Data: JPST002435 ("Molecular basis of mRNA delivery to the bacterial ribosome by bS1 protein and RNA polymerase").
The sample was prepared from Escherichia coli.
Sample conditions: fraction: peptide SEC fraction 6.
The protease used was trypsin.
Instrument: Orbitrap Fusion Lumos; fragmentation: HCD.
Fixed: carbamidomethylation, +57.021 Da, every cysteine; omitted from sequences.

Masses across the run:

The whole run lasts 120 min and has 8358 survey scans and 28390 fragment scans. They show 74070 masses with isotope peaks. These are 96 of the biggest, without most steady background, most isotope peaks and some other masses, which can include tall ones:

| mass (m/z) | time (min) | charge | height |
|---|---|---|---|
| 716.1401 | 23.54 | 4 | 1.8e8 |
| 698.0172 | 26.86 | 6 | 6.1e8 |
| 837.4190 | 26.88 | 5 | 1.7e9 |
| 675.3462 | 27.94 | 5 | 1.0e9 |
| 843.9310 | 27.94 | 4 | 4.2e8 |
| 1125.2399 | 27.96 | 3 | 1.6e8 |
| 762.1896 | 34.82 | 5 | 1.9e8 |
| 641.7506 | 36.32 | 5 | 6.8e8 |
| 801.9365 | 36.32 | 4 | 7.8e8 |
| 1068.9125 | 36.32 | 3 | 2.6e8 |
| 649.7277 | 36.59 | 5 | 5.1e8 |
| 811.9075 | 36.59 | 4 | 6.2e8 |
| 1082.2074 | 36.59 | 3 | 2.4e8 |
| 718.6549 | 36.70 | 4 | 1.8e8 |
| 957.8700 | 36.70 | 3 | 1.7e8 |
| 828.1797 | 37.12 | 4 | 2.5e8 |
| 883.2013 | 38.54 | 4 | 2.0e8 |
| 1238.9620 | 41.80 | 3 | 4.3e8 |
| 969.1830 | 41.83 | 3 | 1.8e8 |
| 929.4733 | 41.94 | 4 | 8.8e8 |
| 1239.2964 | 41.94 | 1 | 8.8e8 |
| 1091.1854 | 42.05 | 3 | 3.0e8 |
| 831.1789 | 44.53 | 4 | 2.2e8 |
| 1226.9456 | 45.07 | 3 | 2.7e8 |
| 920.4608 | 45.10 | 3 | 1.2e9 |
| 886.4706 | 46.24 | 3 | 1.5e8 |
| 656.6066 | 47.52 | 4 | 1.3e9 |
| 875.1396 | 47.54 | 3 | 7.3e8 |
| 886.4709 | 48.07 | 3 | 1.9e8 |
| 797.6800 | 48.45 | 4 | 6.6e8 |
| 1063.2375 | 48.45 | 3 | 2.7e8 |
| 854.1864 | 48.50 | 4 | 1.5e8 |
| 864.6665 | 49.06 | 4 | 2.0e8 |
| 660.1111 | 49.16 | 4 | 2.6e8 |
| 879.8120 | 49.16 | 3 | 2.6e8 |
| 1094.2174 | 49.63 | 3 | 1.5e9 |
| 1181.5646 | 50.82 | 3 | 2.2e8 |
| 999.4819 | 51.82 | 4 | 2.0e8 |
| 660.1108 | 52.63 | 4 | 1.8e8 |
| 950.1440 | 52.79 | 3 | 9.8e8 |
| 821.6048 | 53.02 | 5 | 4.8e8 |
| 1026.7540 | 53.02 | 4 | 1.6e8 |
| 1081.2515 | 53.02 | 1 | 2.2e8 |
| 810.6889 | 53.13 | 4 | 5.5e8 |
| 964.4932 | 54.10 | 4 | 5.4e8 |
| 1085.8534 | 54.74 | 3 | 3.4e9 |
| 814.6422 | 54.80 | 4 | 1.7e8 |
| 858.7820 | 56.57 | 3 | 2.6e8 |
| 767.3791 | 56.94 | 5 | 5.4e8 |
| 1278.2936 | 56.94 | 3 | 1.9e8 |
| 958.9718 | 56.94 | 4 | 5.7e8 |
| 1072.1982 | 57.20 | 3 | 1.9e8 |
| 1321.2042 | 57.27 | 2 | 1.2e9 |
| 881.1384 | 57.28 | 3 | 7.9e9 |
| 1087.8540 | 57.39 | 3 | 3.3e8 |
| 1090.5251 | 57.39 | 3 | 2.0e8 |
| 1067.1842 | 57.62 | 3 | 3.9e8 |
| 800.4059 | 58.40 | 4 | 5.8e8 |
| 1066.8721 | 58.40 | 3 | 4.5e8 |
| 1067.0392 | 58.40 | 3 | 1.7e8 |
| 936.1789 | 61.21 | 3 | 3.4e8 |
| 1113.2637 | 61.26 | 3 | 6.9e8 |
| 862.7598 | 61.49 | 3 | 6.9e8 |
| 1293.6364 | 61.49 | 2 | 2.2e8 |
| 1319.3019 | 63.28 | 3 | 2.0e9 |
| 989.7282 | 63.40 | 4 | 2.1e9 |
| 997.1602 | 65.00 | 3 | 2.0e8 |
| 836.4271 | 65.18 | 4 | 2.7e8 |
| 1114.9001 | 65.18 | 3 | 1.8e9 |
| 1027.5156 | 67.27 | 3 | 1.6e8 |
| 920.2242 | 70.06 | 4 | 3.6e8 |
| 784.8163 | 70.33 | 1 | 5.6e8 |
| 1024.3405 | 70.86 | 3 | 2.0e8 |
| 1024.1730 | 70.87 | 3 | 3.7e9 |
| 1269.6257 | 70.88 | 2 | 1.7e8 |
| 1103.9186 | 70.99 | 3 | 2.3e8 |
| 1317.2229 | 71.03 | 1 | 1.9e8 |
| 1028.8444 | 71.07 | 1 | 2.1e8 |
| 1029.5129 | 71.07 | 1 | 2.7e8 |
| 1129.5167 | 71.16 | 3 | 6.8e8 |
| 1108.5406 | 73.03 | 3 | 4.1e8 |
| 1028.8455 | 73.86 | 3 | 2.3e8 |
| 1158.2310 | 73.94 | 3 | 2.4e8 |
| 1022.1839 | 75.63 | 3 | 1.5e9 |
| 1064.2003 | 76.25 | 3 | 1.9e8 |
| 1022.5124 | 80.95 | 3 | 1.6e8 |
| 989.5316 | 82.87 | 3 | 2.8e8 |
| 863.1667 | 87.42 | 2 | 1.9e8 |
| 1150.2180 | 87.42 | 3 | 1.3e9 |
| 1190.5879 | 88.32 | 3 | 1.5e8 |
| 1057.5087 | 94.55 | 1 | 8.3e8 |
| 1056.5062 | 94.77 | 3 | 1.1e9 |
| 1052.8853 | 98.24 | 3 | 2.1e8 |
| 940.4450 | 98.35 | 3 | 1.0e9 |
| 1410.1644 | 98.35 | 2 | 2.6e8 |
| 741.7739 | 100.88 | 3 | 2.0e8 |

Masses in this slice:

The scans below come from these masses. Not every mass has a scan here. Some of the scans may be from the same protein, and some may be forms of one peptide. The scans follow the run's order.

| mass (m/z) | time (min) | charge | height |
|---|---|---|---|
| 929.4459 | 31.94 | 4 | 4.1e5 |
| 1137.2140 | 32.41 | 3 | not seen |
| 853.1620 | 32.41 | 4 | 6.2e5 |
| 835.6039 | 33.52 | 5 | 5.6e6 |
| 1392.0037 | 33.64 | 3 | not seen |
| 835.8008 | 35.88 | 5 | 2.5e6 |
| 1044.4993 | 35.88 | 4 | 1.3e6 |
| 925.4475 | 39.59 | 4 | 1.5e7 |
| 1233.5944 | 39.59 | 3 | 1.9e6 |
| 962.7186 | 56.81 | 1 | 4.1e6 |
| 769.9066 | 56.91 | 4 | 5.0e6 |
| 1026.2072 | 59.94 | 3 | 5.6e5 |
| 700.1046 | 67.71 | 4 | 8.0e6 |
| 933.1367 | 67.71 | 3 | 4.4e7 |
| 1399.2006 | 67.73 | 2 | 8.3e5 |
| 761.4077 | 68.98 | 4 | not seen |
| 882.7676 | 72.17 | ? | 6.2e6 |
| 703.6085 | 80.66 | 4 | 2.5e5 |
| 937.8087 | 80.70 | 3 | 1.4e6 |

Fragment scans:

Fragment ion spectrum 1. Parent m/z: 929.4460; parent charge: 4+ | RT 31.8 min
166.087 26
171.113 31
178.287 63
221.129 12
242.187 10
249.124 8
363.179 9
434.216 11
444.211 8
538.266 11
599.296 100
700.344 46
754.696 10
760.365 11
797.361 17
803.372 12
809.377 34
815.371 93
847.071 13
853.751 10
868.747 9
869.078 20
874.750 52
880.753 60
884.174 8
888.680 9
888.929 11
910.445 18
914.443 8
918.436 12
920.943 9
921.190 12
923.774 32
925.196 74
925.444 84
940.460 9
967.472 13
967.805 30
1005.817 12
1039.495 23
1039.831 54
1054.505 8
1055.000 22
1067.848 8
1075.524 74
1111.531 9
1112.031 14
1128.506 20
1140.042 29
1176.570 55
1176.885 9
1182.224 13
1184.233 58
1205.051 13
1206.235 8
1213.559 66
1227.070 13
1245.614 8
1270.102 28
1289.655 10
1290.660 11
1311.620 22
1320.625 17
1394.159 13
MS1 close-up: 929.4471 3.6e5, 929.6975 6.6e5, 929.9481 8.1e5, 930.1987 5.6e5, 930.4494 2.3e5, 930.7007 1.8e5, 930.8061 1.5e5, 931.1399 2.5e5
Top hit: VASGEAGGITQHIGAYHVETENGM[+15.9949]ITFLDTPGHAAF (90%)
Source protein: Translation initiation factor IF-2 (infB, P0A706)
What each peak is: y1 (166.087), b2 (171.113), internal-TF-CO (221.129), internal-TF (249.124), internal-PGHA (363.179), internal-PGHAA (434.216), b5 (444.211), y10 2+ (538.266), y6 (599.296), y7 (700.344), b23 3+ (760.365), y8-H2O (797.361), b24 3+ (809.377), y8 (815.371), b25 3+ (847.071), b26 3+ (880.753), y9-H2O (910.445), parent-NH3 4+ (925.196), parent-NH3 4+ M+1 (925.444), b28 3+ (967.472), b28 3+ M+1 (967.805), b29 3+ (1005.817), b30 3+ (1039.495), b30 3+ M+1 (1039.831), b21 2+ (1054.505), y10 (1075.524), b22 2+ (1111.531), b22 2+ M+1 (1112.031), b23 2+ (1140.042), y11 (1176.570), y34 3+ (1182.224), b24-NH3 2+ (1205.051), b24 2+ (1213.559), b25 2+ (1270.102), y12 (1289.655), y12 M+1 (1290.660), b26-H2O 2+ (1311.620), b26 2+ (1320.625), b27 2+ (1394.159)

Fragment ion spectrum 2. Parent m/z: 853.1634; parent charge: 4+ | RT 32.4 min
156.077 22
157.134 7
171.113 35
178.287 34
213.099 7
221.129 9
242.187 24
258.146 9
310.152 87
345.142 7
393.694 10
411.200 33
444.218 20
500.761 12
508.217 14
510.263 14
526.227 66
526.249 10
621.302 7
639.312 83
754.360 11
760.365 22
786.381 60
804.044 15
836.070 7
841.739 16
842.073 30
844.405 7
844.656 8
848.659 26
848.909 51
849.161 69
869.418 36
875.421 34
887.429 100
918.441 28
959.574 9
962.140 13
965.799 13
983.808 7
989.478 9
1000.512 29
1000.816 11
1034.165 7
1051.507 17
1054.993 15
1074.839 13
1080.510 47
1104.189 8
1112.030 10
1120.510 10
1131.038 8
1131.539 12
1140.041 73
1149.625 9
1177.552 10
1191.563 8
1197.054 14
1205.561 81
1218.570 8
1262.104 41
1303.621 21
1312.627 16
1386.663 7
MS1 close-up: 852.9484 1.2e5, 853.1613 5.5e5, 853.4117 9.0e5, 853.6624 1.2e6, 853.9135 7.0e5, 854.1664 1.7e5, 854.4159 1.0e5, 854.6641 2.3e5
Against scan 1, the neutral mass is about 305.13 Da lighter. Shared peaks include scan 1's b2, b23 2+ and b23 3+. Shifted by that mass, divided by the ion's charge: scan 1's y34 3+ to 1080.510 (y31 3+ here).
Top hit: VASGEAGGITQHIGAYHVETENGMITFLDTPGH (90%)
Source protein: Translation initiation factor IF-2 (infB, P0A706)
What each peak is: y1 (156.077), b2 (171.113), y2 (213.099), b3 (258.146), y3 (310.152), internal-TEN (345.142), y7 2+ (393.694), y4 (411.200), y8 2+ (444.218), y9 2+ (500.761), y5-H2O (508.217), y5 (526.227), y6-H2O (621.302), y6 (639.312), b23 3+ (760.365), y7 (786.381), b24 3+ (804.044), b25 3+ (841.739), b25 3+ M+1 (842.073), parent-H2O 4+ (848.659), parent-NH3 4+ (848.909), parent-NH3 4+ M+1 (849.161), y8-H2O (869.418), b26 3+ (875.421), y8 (887.429), b28 3+ (962.140), y27 3+ (965.799), y28 3+ (989.478), y9 (1000.512), b30 3+ (1034.165), y30 3+ (1051.507), y31 3+ (1080.510), y32 3+ (1104.189), b23-H2O 2+ (1131.038), b23-H2O 2+ M+1 (1131.539), b23 2+ (1140.041), b24-NH3 2+ (1197.054), b24 2+ (1205.561), b25 2+ (1262.104), b26-H2O 2+ (1303.621), b26 2+ (1312.627)

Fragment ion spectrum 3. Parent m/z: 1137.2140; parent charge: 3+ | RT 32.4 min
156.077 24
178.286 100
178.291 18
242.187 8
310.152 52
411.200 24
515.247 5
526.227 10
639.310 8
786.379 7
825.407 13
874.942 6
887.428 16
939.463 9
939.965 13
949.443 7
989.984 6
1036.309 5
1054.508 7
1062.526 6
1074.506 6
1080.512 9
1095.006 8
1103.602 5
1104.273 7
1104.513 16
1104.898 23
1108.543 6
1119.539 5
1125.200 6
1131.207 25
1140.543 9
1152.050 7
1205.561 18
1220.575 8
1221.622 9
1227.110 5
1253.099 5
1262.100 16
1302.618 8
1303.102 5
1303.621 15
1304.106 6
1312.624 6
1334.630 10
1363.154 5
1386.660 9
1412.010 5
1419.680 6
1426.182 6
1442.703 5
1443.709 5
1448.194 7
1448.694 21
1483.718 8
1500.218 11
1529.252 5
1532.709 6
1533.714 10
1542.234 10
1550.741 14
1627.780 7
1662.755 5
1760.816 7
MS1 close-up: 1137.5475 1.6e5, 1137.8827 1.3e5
Same neutral mass as scan 2, in a different charge state and at about the same time. Recurring here: scan 2's y1, y3, y4, y5, y6, y7, y8 and y31 3+.
Top hit: VASGEAGGITQHIGAYHVETENGMITFLDTPGH (99%)
Source protein: Translation initiation factor IF-2 (infB, P0A706)
What each peak is: y1 (156.077), y3 (310.152), y4 (411.200), b6 (515.247), y5 (526.227), y6 (639.310), y7 (786.379), b17 2+ (825.407), b18 2+ (874.942), y8 (887.428), b19 2+ (939.463), b19 2+ M+1 (939.965), y17 2+ (949.443), b20 2+ (989.984), b21 2+ (1054.508), y31 3+ (1080.512), y20 2+ (1095.006), b12 (1108.543), parent-H2O 3+ (1131.207), b24 2+ (1205.561), b13 (1221.622), b25-H2O 2+ (1253.099), b25 2+ (1262.100), y12 (1302.618), b26-H2O 2+ (1303.621), b26-NH3 2+ (1304.106), b26 2+ (1312.624), y24 2+ (1334.630), y26 2+ (1419.680), b28 2+ (1442.703), y27 2+ (1448.194), y27 2+ M+1 (1448.694), y28 2+ (1483.718), b29 2+ (1500.218), y14 (1532.709), y14 M+1 (1533.714), b30-NH3 2+ (1542.234), b30 2+ (1550.741), b32 2+ (1627.780), y16 (1760.816)

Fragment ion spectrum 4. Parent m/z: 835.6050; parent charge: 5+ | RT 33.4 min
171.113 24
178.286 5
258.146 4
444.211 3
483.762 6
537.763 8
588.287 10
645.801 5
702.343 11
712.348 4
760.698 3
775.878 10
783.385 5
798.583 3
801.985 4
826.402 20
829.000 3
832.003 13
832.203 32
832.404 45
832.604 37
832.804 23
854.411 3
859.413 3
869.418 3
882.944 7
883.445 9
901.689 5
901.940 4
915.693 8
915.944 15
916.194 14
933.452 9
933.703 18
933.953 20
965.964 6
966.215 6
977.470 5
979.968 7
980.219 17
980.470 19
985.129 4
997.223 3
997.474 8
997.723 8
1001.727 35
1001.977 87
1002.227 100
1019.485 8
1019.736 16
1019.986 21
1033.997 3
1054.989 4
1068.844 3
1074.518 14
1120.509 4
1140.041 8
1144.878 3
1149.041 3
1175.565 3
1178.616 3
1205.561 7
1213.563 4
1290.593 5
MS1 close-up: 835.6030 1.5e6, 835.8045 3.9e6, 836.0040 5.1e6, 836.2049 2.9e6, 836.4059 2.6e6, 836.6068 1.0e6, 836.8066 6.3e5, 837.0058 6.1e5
Relative to scan 2, the neutral mass is about 764.36 Da heavier. Shared peaks include scan 2's b2, b3, b23 2+ and b24 2+. Shifted by that mass, divided by the ion's charge: that scan's y2 to 977.470 (y9 here), y3 to 1074.518 (y10 here), y4 to 1175.565 (y11 here), y5 to 1290.593 (y12 here), y7 2+ to 775.878 (y14 2+ here).
Top hit: VASGEAGGITQHIGAYHVETENGMITFLDTPGHAAFTSMR (90%)
Source protein: Translation initiation factor IF-2 (infB, P0A706)
What each peak is: b2 (171.113), b3 (258.146), b5 (444.211), y10 2+ (537.763), y11 2+ (588.287), y12 2+ (645.801), y13 2+ (702.343), y6 (712.348), y14 2+ (775.878), y7 (783.385), y15 2+ (826.402), parent-H2O 5+ (832.003), parent-NH3 5+ (832.203), parent-NH3 5+ M+1 (832.404), parent-NH3 5+ M+2 (832.604), parent-NH3 5+ M+3 (832.804), y16 2+ (882.944), y16 2+ M+1 (883.445), y9 (977.470), y27 3+ (985.129), y19 2+ (1033.997), y10 (1074.518), b23 2+ (1140.041), y31 3+ (1144.878), y21 2+ (1149.041), y11 (1175.565), b24 2+ (1205.561), y22 2+ (1213.563), y12 (1290.593)

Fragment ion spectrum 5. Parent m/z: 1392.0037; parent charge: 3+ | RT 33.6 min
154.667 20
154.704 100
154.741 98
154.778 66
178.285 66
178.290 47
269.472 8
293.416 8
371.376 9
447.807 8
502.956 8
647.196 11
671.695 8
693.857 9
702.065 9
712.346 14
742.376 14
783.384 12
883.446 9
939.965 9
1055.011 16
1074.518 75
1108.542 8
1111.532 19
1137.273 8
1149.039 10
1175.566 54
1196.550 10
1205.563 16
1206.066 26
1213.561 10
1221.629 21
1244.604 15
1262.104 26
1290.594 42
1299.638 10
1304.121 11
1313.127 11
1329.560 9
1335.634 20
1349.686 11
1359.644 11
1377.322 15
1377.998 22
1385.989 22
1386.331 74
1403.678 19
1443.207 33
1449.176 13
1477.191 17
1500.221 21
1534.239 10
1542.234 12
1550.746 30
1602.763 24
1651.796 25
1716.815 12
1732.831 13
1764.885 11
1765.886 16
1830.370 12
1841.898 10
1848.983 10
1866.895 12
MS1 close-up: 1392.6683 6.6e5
Same neutral mass as scan 4, in a different charge state and at about the same time. Shared peaks include that scan's b24 2+, y6, y7, y10, y11, y12, y21 2+ and y22 2+.
Top hit: VASGEAGGITQHIGAYHVETENGMITFLDTPGHAAFTSMR (90%)
Source protein: Translation initiation factor IF-2 (infB, P0A706)
What each peak is: y6 (712.346), b9 (742.376), y7 (783.384), y10 (1074.518), b12 (1108.542), b22 2+ (1111.532), y21 2+ (1149.039), y11 (1175.566), b24-H2O 2+ (1196.550), b24 2+ (1205.563), b24 2+ M+1 (1206.066), y22 2+ (1213.561), b13 (1221.629), b25 2+ (1262.104), y12 (1290.594), b26-NH3 2+ (1304.121), b15 (1349.686), parent-H2O 3+ (1385.989), parent-NH3 3+ (1386.331), y13 (1403.678), y27 2+ (1477.191), b29 2+ (1500.221), b30-NH3 2+ (1542.234), y14 (1550.746), y15 (1651.796), y31 2+ (1716.815), y16 (1764.885), y16 M+1 (1765.886), y34 2+ (1830.370)

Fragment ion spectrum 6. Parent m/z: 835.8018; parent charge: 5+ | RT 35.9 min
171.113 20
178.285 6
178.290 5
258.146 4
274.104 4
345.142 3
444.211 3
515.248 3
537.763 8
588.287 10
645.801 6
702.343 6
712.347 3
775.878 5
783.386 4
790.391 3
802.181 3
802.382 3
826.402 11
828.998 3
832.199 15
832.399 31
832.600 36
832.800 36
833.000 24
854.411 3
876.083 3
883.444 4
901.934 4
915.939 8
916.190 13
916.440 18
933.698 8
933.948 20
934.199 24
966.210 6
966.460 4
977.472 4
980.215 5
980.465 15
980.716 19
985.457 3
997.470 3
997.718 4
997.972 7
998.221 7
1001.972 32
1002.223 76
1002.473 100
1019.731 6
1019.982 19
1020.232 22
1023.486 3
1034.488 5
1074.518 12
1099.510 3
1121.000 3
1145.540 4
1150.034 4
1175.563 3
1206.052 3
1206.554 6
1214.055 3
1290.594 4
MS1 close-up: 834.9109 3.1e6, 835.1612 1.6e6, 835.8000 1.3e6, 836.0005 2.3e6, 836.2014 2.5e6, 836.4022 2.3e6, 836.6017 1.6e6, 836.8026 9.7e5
Against scan 5, the neutral mass is about 0.98 Da heavier. Recurring here: that scan's y6, y7, y10, y11 and y12. Moved by the same mass, divided by the ion's charge: scan 5's b24 2+ to 1206.052, y22 2+ to 1214.055.
Top hit: VASGEAGGITQHIGAYHVETEN[+0.9840]GMITFLDTPGHAAFTSMR (85%)
Source protein: Translation initiation factor IF-2 (infB, P0A706)
What each peak is: b2 (171.113), b3 (258.146), internal-SGE (274.104), internal-ASGE (345.142), b5 (444.211), b6 (515.248), y10 2+ (537.763), y11 2+ (588.287), y12 2+ (645.801), y13 2+ (702.343), y6 (712.347), y14 2+ (775.878), y7 (783.386), y15 2+ (826.402), parent-H2O 5+ (832.199), parent-NH3 5+ (832.399), parent-NH3 5+ M+1 (832.600), parent-NH3 5+ M+2 (832.800), parent-NH3 5+ M+3 (833.000), y9 (977.472), y27 3+ (985.457), y19 2+ (1034.488), y10 (1074.518), y11 (1175.563), b24 2+ (1206.052), b24 2+ M+1 (1206.554), y22 2+ (1214.055), y12 (1290.594)

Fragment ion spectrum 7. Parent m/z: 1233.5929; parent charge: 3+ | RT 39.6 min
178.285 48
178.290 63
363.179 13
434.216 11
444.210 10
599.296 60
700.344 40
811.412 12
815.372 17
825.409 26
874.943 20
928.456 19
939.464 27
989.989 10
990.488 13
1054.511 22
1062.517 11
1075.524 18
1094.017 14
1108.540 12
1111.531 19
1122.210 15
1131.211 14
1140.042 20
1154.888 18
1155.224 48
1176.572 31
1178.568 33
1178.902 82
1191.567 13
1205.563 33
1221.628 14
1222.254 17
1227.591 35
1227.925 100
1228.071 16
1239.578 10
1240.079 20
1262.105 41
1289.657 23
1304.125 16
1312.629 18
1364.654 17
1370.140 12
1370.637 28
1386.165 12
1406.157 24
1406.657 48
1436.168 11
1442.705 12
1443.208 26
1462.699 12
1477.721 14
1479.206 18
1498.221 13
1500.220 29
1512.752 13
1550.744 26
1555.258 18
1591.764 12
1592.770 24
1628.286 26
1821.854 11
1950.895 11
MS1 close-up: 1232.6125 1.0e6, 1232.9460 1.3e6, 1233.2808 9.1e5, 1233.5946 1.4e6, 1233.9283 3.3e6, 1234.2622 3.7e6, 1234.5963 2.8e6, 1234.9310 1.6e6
Compared with scan 1, this peptide measures about 16.00 Da lighter. Shared peaks include scan 1's b22 2+, b23 2+, y6, y7, y8, y10, y11 and y12. Shifted by that mass, divided by the ion's charge: that scan's b24 2+ to 1205.563, b25 2+ to 1262.105, b26 2+ to 1312.629, b27 2+ to 1386.165.
Top hit: VASGEAGGITQHIGAYHVETENGMITFLDTPGHAAF (99%)
Source protein: Translation initiation factor IF-2 (infB, P0A706)
What each peak is: internal-PGHA (363.179), internal-PGHAA (434.216), b5 (444.210), y6 (599.296), y7 (700.344), y8 (815.372), b17 2+ (825.409), b18 2+ (874.943), y9 (928.456), b19 2+ (939.464), b20 2+ (989.989), b20 2+ M+1 (990.488), b21 2+ (1054.511), y10 (1075.524), y20 2+ (1094.017), b12 (1108.540), b22 2+ (1111.531), b23 2+ (1140.042), y11 (1176.572), b24 2+ (1205.563), b13 (1221.628), parent-H2O 3+ (1227.591), parent-NH3 3+ (1227.925), y23 2+ (1239.578), y23 2+ M+1 (1240.079), b25 2+ (1262.105), y12 (1289.657), b26-NH3 2+ (1304.125), b26 2+ (1312.629), y25 2+ (1364.654), b27 2+ (1386.165), b28 2+ (1442.705), b28 2+ M+1 (1443.208), y14 (1477.721), y27 2+ (1479.206), b29 2+ (1500.220), b16 (1512.752), b30 2+ (1550.744), y29-H2O 2+ (1555.258), y15 (1591.764), y30 2+ (1592.770), y31 2+ (1628.286), y17 (1821.854), y18 (1950.895)

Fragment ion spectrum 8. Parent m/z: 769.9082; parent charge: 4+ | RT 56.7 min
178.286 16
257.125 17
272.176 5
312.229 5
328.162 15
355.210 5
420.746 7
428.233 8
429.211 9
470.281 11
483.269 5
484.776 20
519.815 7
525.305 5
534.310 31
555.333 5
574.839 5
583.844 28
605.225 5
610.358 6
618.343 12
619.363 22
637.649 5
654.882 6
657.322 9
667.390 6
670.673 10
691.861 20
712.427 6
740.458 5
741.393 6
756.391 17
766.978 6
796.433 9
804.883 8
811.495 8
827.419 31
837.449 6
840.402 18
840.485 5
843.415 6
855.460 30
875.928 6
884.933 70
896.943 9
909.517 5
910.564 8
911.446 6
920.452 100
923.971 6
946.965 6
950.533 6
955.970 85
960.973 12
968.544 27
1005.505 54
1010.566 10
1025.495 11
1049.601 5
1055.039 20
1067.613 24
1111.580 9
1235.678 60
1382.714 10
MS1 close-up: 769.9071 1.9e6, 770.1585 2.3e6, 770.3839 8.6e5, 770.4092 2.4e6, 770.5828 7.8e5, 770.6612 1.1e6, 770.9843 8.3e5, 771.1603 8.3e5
Top hit: GAQATDIVVLVVAADDGVM[+15.9949]PQTIEAIQHAK (99%)
Source protein: Translation initiation factor IF-2 (infB, P0A706)
What each peak is: b3 (257.125), internal-IVV (312.229), b4 (328.162), y3 (355.210), b5 (429.211), y4 (483.269), y11 2+ (618.343), y18 3+ (637.649), b7 (657.322), y6 (667.390), y19 3+ (670.673), y12 2+ (691.861), y13 2+ (741.393), b8 (756.391), y7 (796.433), y15 2+ (827.419), b9-H2O (837.449), b9 (855.460), y16-H2O 2+ (875.928), y16 2+ (884.933), y8 (909.517), y17-H2O 2+ (911.446), y17 2+ (920.452), y18-CH4SO 2+ (923.971), y18-H2O 2+ (946.965), b10-H2O (950.533), y18 2+ (955.970), b10 (968.544), y19 2+ (1005.505), y9 (1010.566), b11-H2O (1049.601), y20 2+ (1055.039), b11 (1067.613), y21 2+ (1111.580), y11 (1235.678), y12 (1382.714)

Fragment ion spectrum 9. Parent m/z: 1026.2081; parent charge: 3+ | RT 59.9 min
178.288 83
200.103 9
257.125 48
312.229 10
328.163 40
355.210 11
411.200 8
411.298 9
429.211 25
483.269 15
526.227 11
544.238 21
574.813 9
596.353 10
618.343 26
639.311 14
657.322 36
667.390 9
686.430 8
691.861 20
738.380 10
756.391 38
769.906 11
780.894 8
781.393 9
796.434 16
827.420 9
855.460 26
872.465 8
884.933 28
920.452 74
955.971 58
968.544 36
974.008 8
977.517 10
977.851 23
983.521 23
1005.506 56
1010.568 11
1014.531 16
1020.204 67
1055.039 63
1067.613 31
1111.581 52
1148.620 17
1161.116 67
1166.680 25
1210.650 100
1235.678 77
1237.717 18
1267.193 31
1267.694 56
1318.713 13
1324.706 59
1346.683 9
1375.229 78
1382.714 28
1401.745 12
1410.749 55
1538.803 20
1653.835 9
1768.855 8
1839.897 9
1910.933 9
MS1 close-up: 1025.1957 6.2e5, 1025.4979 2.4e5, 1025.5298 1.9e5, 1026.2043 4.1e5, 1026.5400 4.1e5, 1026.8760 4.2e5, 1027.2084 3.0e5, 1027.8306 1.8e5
The same neutral mass as scan 8, in a different charge state, but 3 min later. Recurring here: scan 8's y12 2+, y15 2+, y16 2+, y17 2+, y18 2+, y19 2+, y20 2+ and y21 2+.
Top hit: GAQATDIVVLVVAADDGVM[+15.9949]PQTIEAIQHAK (99%)
Source protein: Translation initiation factor IF-2 (infB, P0A706)
What each peak is: internal-AQ (200.103), b3 (257.125), internal-IVV (312.229), b4 (328.163), y3 (355.210), b5-H2O (411.200), internal-VVLV (411.298), b5 (429.211), y4 (483.269), b6-H2O (526.227), b6 (544.238), y5 (596.353), y11 2+ (618.343), b7-H2O (639.311), b7 (657.322), y6 (667.390), y12 2+ (691.861), b8-H2O (738.380), b8 (756.391), y14 2+ (769.906), y7 (796.434), y15 2+ (827.420), b9 (855.460), y16 2+ (884.933), y17 2+ (920.452), y18 2+ (955.971), b10 (968.544), y28 3+ (983.521), y19 2+ (1005.506), y9 (1010.568), parent-H2O 3+ (1020.204), y20 2+ (1055.039), b11 (1067.613), y21 2+ (1111.581), y22 2+ (1161.116), b12 (1166.680), y23 2+ (1210.650), y11 (1235.678), b13 (1237.717), y24 2+ (1267.193), y24 2+ M+1 (1267.694), y12-CH4SO (1318.713), y25 2+ (1324.706), y26 2+ (1375.229), y12 (1382.714), y27-H2O 2+ (1401.745), y27 2+ (1410.749), b16 (1538.803), y15 (1653.835), y16 (1768.855), y17 (1839.897), y18 (1910.933)

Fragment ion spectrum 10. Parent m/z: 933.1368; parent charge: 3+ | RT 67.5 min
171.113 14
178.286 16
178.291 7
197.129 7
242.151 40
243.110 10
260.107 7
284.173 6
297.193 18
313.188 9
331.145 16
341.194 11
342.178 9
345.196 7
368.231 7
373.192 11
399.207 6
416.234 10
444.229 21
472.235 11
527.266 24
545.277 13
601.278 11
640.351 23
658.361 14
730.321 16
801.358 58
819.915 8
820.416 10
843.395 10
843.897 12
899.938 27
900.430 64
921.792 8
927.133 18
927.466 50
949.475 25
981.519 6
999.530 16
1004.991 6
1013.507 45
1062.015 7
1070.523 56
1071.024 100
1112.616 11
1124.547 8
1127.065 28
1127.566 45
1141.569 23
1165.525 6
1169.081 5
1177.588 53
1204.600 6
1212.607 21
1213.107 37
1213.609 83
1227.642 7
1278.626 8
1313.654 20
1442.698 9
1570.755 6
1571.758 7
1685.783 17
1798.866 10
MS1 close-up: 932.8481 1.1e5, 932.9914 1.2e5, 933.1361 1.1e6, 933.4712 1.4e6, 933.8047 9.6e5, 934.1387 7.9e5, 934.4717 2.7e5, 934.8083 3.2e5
Top hit: LGAMATINQVIDQETAQLVAEEMGHK (99%)
Source protein: Translation initiation factor IF-2 (infB, P0A706)
What each peak is: b2 (171.113), b3 (242.151), internal-NQ (243.110), internal-GAM (260.107), y2 (284.173), internal-AQL (313.188), internal-GAMA (331.145), y3 (341.194), internal-NQV (342.178), a4 (345.196), b4 (373.192), a5 (416.234), b5 (444.229), y4 (472.235), b6-H2O (527.266), b6 (545.277), y5 (601.278), b7-H2O (640.351), b7 (658.361), y6 (730.321), y7 (801.358), y15 2+ (843.395), y15 2+ M+1 (843.897), y16 2+ (899.938), y8 (900.430), parent-H2O 3+ (927.133), parent-NH3 3+ (927.466), y17 2+ (949.475), b10-H2O (981.519), b10 (999.530), y18-NH3 2+ (1004.991), y9 (1013.507), y19-NH3 2+ (1062.015), y19 2+ (1070.523), y19 2+ M+1 (1071.024), b11 (1112.616), y10-NH3 (1124.547), y20 2+ (1127.065), y20 2+ M+1 (1127.566), y10 (1141.569), y21-NH3 2+ (1169.081), y21 2+ (1177.588), y22-NH3 2+ (1204.600), y11 (1212.607), y22 2+ (1213.107), y22 2+ M+1 (1213.609), b12 (1227.642), y23 2+ (1278.626), y12 (1313.654), y13 (1442.698), y14 (1570.755), y14 M+1 (1571.758), y15 (1685.783), y16 (1798.866)

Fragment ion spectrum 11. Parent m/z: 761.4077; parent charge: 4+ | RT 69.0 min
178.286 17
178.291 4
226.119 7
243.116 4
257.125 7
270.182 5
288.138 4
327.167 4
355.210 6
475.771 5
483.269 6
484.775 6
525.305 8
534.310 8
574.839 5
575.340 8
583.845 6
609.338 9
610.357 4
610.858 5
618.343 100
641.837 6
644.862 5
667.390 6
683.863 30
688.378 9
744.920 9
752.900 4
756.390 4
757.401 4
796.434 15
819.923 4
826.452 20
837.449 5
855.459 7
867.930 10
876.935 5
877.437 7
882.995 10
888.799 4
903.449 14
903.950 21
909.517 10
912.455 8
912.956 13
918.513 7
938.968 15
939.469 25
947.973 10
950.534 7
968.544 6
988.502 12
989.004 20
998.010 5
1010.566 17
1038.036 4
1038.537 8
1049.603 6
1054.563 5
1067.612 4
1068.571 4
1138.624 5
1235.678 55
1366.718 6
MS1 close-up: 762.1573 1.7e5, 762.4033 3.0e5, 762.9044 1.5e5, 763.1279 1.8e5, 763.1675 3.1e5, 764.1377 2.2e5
Top hit: no peptide assigned

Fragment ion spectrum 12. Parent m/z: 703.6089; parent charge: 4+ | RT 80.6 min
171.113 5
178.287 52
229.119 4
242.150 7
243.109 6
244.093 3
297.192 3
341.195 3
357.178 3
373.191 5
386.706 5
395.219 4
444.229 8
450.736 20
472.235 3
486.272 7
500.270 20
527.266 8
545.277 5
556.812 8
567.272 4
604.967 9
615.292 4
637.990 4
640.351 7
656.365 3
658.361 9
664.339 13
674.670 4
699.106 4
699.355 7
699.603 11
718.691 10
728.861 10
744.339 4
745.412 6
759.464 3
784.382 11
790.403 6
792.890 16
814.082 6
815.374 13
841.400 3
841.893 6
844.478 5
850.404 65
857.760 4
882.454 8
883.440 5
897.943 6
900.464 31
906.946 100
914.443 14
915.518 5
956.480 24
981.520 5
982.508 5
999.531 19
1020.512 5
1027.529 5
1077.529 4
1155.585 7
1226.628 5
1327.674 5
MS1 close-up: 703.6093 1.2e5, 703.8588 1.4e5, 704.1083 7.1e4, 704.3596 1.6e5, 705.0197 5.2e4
Against scan 10, this peptide measures about 14.02 Da heavier. Shared peaks include that scan's b3, b4, b5, b6, b7, b10, y3 and y4. Moved by the same mass: scan 10's y5 to 615.292, y6 to 744.339, y7 to 815.374, y8 to 914.443, y9 to 1027.529.
Top hit: LGAMATINQVIDQETAQLVAEE[+14.0157]MGHK (85%)
Source protein: Translation initiation factor IF-2 (infB, P0A706)
What each peak is: b2 (171.113), internal-ID (229.119), b3 (242.150), internal-NQ (243.109), internal-DQ (244.093), y3 (341.195), internal-IDQ (357.178), b4 (373.191), b5 (444.229), y4 (472.235), b6-H2O (527.266), b6 (545.277), y15 3+ (567.272), y16 3+ (604.967), y5 (615.292), y17 3+ (637.990), b7-H2O (640.351), b7 (658.361), y12 2+ (664.339), parent-H2O 4+ (699.106), parent-NH3 4+ (699.355), parent-NH3 4+ M+1 (699.603), y19 3+ (718.691), y13 2+ (728.861), y6 (744.339), y14-NH3 2+ (784.382), y14 2+ (792.890), y7 (815.374), y15-H2O 2+ (841.400), y15-NH3 2+ (841.893), y15 2+ (850.404), b9-H2O (882.454), b9-NH3 (883.440), y16-H2O 2+ (897.943), b9 (900.464), y16 2+ (906.946), y8 (914.443), y17 2+ (956.480), b10-H2O (981.520), b10-NH3 (982.508), b10 (999.531), y18 2+ (1020.512), y9 (1027.529), y19 2+ (1077.529), y10 (1155.585), y11 (1226.628), y12 (1327.674)

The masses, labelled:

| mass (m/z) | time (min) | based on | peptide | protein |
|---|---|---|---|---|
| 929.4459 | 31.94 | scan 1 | VASGEAGGITQHIGAYHVETENGM[+15.9949]ITFLDTPGHAAF | infB |
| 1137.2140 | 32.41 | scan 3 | VASGEAGGITQHIGAYHVETENGMITFLDTPGH | infB |
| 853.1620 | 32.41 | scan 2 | VASGEAGGITQHIGAYHVETENGMITFLDTPGH | infB |
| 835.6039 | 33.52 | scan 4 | VASGEAGGITQHIGAYHVETENGMITFLDTPGHAAFTSMR | infB |
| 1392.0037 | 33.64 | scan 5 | VASGEAGGITQHIGAYHVETENGMITFLDTPGHAAFTSMR | infB |
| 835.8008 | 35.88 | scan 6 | VASGEAGGITQHIGAYHVETEN[+0.9840]GMITFLDTPGHAAFTSMR | infB |
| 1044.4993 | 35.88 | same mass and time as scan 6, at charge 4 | VASGEAGGITQHIGAYHVETEN[+0.9840]GMITFLDTPGHAAFTSMR | infB |
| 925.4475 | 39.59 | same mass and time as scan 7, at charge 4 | VASGEAGGITQHIGAYHVETENGMITFLDTPGHAAF | infB |
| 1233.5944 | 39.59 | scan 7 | VASGEAGGITQHIGAYHVETENGMITFLDTPGHAAF | infB |
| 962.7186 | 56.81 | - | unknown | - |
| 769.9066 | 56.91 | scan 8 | GAQATDIVVLVVAADDGVM[+15.9949]PQTIEAIQHAK | infB |
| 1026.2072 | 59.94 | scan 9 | GAQATDIVVLVVAADDGVM[+15.9949]PQTIEAIQHAK | infB |
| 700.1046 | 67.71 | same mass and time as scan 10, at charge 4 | LGAMATINQVIDQETAQLVAEEMGHK | infB |
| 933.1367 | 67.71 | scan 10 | LGAMATINQVIDQETAQLVAEEMGHK | infB |
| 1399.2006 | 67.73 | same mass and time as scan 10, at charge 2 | LGAMATINQVIDQETAQLVAEEMGHK | infB |
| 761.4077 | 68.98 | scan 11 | unknown | - |
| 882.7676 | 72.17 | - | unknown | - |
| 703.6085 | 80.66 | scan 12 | LGAMATINQVIDQETAQLVAEE[+14.0157]MGHK | infB |
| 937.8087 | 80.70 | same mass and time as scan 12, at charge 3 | LGAMATINQVIDQETAQLVAEE[+14.0157]MGHK | infB |

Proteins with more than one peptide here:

- Scans 1, 2, 3, 4, 5, 6, 7, 8, 9, 10 and 12: 5 peptides of Translation initiation factor IF-2 (infB, P0A706). These scans cover residues 339-364, 416-455 and 458-487 of its 890 residues.